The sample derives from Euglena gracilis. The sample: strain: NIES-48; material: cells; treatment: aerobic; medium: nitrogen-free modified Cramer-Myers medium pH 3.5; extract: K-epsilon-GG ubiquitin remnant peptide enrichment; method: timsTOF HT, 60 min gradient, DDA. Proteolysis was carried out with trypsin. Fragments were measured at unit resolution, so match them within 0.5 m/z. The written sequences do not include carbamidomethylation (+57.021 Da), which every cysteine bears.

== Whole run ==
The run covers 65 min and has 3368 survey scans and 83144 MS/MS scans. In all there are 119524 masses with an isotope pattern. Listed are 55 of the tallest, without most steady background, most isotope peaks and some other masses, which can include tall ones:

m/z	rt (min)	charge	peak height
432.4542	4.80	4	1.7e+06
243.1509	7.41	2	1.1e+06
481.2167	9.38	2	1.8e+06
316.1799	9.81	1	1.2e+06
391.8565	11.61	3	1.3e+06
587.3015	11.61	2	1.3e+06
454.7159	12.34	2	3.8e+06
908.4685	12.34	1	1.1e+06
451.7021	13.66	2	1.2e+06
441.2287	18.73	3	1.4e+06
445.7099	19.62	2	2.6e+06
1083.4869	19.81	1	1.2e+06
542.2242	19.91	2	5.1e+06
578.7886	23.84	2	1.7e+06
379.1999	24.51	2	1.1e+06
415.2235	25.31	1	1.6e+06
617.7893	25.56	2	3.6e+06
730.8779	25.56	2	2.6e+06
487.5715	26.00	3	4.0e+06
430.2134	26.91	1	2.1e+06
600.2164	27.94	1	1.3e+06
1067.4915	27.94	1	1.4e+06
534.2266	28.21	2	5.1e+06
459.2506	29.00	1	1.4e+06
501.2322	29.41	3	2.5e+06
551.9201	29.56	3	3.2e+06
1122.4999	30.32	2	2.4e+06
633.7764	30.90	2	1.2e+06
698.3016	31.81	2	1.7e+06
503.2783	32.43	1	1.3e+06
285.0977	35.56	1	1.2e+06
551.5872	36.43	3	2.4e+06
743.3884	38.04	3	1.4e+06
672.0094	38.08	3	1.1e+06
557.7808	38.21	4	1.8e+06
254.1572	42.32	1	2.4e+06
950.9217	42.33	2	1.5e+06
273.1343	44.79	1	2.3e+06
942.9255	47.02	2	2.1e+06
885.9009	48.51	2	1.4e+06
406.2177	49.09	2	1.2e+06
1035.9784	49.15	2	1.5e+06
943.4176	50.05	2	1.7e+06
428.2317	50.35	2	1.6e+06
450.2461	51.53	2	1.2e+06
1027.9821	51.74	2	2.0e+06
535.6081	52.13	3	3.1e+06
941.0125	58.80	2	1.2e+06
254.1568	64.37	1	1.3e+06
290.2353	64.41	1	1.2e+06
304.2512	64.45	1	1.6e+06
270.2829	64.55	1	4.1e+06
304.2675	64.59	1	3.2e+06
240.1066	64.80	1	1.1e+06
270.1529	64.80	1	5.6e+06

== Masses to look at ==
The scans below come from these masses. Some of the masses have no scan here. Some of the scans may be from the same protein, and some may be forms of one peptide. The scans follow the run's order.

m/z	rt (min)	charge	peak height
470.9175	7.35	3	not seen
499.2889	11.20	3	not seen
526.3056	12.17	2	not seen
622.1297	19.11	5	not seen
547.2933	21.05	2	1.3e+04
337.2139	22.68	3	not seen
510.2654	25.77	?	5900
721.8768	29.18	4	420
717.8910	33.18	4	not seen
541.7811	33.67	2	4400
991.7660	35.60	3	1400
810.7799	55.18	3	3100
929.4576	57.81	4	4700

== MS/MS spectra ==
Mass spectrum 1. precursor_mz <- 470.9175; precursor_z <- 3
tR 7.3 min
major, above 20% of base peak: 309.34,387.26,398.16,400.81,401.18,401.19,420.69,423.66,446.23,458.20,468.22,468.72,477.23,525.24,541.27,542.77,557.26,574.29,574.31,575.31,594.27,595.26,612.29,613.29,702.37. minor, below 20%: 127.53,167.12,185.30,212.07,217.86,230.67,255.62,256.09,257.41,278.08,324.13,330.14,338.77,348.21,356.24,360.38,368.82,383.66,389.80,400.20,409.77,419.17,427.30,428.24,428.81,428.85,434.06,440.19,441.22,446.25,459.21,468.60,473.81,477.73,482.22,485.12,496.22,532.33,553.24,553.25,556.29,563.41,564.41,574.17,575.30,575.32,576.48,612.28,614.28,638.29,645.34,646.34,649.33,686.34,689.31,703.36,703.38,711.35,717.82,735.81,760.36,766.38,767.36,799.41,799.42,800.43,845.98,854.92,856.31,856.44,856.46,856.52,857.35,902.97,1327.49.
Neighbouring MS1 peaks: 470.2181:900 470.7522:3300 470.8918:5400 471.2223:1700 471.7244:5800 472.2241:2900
Sequence: SK(+114.04)QPGPGAQSALR
Estimated probability: 99%
Annotation:
ion	m/z
b4++	278.08
b2	330.14
b7++	383.66
y8++	400.20
b8++	419.17
y4-H2O	428.24
y9++	428.85
b3-H2O	440.19
y4	446.23
b3	458.20
b3 iso1	459.21
y10-H2O++	468.22
y10++	477.23
y11-H2O++	532.33
y11++	541.27
b11-H2O++	553.24
y5-H2O	556.29
y5-NH3	557.26
y5	574.31
y5 iso1	575.30
b5-H2O	594.27
b5-NH3	595.26
b5	612.29
y6	645.34
y7	702.37
y7 iso1	703.36
b7	766.38
y8	799.41
y9	856.46

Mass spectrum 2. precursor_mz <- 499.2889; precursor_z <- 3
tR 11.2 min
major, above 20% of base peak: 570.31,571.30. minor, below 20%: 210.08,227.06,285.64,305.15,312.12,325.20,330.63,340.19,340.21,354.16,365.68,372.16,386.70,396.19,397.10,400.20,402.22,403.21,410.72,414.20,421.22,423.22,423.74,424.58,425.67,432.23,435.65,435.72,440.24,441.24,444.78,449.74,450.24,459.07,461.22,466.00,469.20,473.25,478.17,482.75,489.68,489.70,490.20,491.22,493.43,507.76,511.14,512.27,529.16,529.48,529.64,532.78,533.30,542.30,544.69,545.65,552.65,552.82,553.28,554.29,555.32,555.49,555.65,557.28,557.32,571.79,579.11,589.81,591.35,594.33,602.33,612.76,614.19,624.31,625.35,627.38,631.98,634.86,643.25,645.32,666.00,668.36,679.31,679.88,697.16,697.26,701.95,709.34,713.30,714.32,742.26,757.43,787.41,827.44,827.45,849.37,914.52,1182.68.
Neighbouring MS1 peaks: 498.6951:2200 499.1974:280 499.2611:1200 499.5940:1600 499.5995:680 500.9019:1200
Sequence: K(+114.04)EVVEKVPAVQR
Estimated probability: 90%
Not ruled out: KEVVEK(+114.04)VPAVQR (prob. 5%)
Annotation, assuming the first:
ion	m/z
b4++ or y5++	285.64
b2	372.16
y3	402.22
y4	473.25
y5 or b4	570.31
b6	827.44

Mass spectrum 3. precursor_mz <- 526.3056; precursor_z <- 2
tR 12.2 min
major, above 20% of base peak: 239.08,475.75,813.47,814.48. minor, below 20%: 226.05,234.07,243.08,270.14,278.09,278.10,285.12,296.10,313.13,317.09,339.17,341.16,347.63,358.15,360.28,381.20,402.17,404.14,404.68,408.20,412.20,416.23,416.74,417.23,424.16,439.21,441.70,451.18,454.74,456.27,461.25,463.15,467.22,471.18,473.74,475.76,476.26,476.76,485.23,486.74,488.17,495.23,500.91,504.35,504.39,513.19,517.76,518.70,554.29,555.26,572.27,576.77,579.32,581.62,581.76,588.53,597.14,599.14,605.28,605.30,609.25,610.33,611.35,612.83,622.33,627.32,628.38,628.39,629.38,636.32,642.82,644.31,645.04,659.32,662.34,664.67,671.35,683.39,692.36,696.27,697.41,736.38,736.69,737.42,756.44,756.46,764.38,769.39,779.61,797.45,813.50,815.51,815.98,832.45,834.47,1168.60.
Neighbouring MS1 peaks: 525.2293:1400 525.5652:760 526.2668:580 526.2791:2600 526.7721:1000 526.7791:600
Sequence: THGQVLQIR
Estimated probability: 90%
Annotation:
ion	m/z
b2	239.08
y2-H2O	270.14
b3-H2O	278.09
b3	296.10
y3	416.23
b4	424.16
y8++	475.75
y5-NH3	611.35
y5	628.39
y5 iso1	629.38
b6	636.32
y6	756.46
b7	764.38
y7	813.47

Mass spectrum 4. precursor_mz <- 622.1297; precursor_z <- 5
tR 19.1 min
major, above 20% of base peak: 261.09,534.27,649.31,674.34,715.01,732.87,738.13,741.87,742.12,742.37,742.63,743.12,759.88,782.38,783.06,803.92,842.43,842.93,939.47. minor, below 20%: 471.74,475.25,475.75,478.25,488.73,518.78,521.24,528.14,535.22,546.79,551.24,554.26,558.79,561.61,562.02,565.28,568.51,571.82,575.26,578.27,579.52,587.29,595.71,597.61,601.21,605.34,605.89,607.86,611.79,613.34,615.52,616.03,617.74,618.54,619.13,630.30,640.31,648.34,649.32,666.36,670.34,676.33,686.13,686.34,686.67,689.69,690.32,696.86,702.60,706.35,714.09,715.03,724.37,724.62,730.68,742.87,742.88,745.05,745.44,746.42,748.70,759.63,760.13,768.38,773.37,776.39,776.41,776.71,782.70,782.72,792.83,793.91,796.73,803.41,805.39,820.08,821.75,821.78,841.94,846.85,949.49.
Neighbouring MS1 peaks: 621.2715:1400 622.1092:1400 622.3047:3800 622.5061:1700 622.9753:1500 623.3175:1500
Sequence: no confident match

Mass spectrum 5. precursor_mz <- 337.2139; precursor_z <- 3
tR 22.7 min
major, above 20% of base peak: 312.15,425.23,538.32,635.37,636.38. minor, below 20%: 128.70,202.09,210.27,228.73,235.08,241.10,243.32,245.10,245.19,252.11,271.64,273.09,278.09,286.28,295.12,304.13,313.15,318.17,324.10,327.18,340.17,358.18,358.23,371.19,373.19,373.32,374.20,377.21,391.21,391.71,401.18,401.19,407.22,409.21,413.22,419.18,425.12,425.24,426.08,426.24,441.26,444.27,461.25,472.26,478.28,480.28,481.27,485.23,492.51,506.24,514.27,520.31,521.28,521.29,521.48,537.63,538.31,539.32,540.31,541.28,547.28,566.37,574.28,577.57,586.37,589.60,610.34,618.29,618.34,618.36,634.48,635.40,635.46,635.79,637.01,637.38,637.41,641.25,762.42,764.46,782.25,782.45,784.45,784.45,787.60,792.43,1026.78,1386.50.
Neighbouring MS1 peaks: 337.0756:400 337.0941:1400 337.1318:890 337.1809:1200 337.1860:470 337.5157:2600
Sequence: VKFPLLHR
Estimated probability: 90%
Annotation:
ion	m/z
y2	312.15
y5++	318.17
b3-NH3	358.18
y6++	391.71
y3	425.23
b4	472.26
y4-NH3	521.29
y4	538.32
y4 iso1	539.32
y5	635.37
y6	782.45

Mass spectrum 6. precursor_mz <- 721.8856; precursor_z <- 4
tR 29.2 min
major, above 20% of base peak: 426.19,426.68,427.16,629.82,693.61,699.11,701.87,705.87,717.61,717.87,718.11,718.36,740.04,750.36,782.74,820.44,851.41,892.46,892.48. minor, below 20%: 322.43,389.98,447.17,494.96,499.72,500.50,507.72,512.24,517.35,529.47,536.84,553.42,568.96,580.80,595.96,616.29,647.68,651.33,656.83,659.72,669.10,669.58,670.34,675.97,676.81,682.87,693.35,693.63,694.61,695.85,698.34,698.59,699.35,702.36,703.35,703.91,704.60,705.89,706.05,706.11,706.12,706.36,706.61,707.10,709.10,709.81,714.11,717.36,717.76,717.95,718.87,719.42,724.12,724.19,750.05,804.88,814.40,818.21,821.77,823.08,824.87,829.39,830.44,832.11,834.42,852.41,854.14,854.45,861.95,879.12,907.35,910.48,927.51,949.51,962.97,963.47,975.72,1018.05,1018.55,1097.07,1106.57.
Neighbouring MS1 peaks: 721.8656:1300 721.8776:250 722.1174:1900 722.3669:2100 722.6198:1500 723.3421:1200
Sequence: NPNTIKNYSILLRYQSKTGVM(+15.99)NVSK
Estimated probability: 98%
Annotation:
ion	m/z
y8++	426.19
y6	693.61
prec-H2O++++	717.61
y7	750.36
y21+++	820.44
y8	851.41
y8 iso1	852.41

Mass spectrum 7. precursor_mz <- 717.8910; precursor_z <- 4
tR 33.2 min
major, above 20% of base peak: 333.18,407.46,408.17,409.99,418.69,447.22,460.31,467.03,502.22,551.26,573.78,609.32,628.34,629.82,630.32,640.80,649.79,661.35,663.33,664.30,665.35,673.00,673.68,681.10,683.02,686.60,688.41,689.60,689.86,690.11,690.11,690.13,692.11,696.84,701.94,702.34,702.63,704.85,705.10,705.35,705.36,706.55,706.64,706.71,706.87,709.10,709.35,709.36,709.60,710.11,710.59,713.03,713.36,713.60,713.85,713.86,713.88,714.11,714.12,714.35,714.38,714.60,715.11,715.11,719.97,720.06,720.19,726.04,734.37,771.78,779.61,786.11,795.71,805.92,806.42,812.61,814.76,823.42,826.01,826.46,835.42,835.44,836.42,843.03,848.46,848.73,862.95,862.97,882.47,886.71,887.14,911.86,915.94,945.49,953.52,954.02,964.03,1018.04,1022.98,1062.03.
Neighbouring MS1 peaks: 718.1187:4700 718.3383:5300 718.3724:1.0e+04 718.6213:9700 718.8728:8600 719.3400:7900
Sequence: NPNTIKNYSILLRYQSKTGVMNVSK
Estimated probability: 99%
Annotation:
ion	m/z
y3	333.18
y4	447.22
b11++	629.82
b12++	686.60
prec-H2O++++	713.60
y7	734.37
y14++	805.92
y8	835.42
y22+++	848.73
y15++	862.95
b8	945.49
b16++	953.52

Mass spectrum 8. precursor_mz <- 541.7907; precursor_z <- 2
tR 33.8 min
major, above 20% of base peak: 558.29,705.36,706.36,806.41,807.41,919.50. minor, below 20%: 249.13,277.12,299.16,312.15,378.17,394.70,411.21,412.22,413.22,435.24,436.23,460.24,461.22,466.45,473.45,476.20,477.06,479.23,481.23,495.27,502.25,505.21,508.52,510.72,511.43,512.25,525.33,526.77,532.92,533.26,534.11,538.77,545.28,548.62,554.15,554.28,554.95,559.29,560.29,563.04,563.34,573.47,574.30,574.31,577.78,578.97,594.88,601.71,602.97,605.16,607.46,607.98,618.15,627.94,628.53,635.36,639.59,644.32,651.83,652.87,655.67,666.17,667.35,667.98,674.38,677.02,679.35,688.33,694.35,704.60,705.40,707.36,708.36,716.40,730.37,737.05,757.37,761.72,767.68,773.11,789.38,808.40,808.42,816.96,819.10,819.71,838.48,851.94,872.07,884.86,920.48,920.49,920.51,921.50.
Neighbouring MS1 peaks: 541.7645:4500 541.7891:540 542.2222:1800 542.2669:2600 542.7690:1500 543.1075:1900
Sequence: YLTFFVHR
Estimated probability: 99%
Annotation:
ion	m/z
a2	249.13
b2	277.12
y2	312.15
b3	378.17
y3	411.21
b4	525.33
y4	558.29
y4 iso1	559.29
y5	705.36
y6	806.41
y6 iso1	807.41
y7	919.50
y7 iso1	920.48

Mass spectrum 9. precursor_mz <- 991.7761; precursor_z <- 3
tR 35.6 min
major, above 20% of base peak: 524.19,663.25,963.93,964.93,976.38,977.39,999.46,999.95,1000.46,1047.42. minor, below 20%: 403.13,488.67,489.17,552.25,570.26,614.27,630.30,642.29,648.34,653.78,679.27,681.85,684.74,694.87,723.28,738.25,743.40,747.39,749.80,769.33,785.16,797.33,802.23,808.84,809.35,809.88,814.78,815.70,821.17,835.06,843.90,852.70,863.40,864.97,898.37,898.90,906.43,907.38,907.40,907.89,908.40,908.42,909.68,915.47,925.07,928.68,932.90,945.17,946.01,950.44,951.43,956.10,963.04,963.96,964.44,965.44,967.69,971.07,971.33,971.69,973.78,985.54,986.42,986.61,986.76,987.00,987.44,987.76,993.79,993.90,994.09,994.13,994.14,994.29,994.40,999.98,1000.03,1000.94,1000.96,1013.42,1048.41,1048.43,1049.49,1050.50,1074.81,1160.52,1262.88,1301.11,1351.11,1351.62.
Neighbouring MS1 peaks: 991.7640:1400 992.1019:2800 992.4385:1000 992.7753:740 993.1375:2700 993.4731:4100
Sequence: unassigned

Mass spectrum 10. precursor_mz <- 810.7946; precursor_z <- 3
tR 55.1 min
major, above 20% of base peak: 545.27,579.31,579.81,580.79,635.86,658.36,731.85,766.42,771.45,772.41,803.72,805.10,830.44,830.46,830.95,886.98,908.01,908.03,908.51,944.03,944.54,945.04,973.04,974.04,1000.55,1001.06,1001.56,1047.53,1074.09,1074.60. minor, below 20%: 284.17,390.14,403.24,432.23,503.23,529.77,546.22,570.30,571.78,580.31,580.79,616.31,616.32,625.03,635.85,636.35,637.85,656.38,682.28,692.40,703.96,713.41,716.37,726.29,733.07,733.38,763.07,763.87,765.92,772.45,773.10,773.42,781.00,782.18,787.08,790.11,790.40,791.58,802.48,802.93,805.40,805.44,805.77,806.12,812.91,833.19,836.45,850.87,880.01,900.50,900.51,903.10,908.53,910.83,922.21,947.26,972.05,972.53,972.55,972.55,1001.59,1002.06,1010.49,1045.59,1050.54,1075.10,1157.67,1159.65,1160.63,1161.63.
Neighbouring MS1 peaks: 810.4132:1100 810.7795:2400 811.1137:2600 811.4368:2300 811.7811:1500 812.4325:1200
Sequence: not identified

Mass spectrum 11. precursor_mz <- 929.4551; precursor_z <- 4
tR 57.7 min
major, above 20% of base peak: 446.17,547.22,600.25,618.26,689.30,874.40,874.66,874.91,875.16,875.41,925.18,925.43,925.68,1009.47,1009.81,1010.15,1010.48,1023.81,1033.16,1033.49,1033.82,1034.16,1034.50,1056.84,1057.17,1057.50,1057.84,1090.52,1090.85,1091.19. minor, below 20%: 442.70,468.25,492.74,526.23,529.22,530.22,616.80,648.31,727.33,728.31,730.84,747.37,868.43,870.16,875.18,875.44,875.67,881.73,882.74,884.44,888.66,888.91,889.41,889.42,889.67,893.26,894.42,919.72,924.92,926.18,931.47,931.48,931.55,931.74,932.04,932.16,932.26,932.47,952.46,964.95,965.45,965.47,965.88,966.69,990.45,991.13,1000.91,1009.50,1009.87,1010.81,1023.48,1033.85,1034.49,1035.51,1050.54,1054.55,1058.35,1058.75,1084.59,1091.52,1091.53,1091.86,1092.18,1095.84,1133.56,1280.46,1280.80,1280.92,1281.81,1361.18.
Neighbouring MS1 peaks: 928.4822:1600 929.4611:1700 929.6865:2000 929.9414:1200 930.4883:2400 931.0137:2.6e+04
Sequence: YGPQTAAGDLVFGVCHIYASFNDTFVHVTDISGR
Estimated probability: 98%
Annotation:
ion	m/z
b4	446.17
b5-H2O or y5-H2O	529.22
b5-NH3 or y5-NH3	530.22
y5 or b5	547.22
b6-H2O	600.25
b6	618.26
y6	648.31
b7	689.30
y19+++	727.33
y13++	730.84
y7	747.37
y8	884.44
b17++	894.42
prec-H2O++++	925.18
y17++	964.95
y27+++	1009.81
y28+++	1033.49
b20++	1054.55
y29+++ or b29+++	1056.84
y30+++	1090.85

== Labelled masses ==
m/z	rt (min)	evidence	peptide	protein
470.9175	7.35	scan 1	SK(+114.04)QPGPGAQSALR	40S small subunit ribosomal protein uS11 (A0A7L5NT04)
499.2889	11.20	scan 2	K(+114.04)EVVEKVPAVQR (site uncertain)	40S small subunit ribosomal protein uS11 (A0A7L5NT04)
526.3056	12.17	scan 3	THGQVLQIR	60S ribosomal protein L18a (A0A7L5NT23)
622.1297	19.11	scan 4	unknown	-
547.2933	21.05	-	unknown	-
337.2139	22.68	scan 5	VKFPLLHR	60S ribosomal protein L18a (A0A7L5NT23)
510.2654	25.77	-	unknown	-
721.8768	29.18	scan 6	NPNTIKNYSILLRYQSKTGVM(+15.99)NVSK	60S ribosomal protein L18a (A0A7L5NT23)
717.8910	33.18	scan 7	NPNTIKNYSILLRYQSKTGVMNVSK	60S ribosomal protein L18a (A0A7L5NT23)
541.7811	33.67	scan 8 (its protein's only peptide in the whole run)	YLTFFVHR	rpl2 (rests on one peptide)
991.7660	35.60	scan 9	unknown	-
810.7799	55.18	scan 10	unknown	-
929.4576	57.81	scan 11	YGPQTAAGDLVFGVCHIYASFNDTFVHVTDISGR	40S small subunit ribosomal protein uS11 (A0A7L5NT04)

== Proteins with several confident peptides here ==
- Scans 1, 2 and 11: 3 peptides of 40S small subunit ribosomal protein uS11 (A0A7L5NT04, Euglena gracilis). These scans cover residues 6-51 and 106-118 of its 152 residues.
- Scans 3, 5, 6 and 7: 3 peptides of 60S ribosomal protein L18a (A0A7L5NT23, Euglena gracilis). These scans cover residues 57-65, 71-95 and 150-157 of its 182 residues.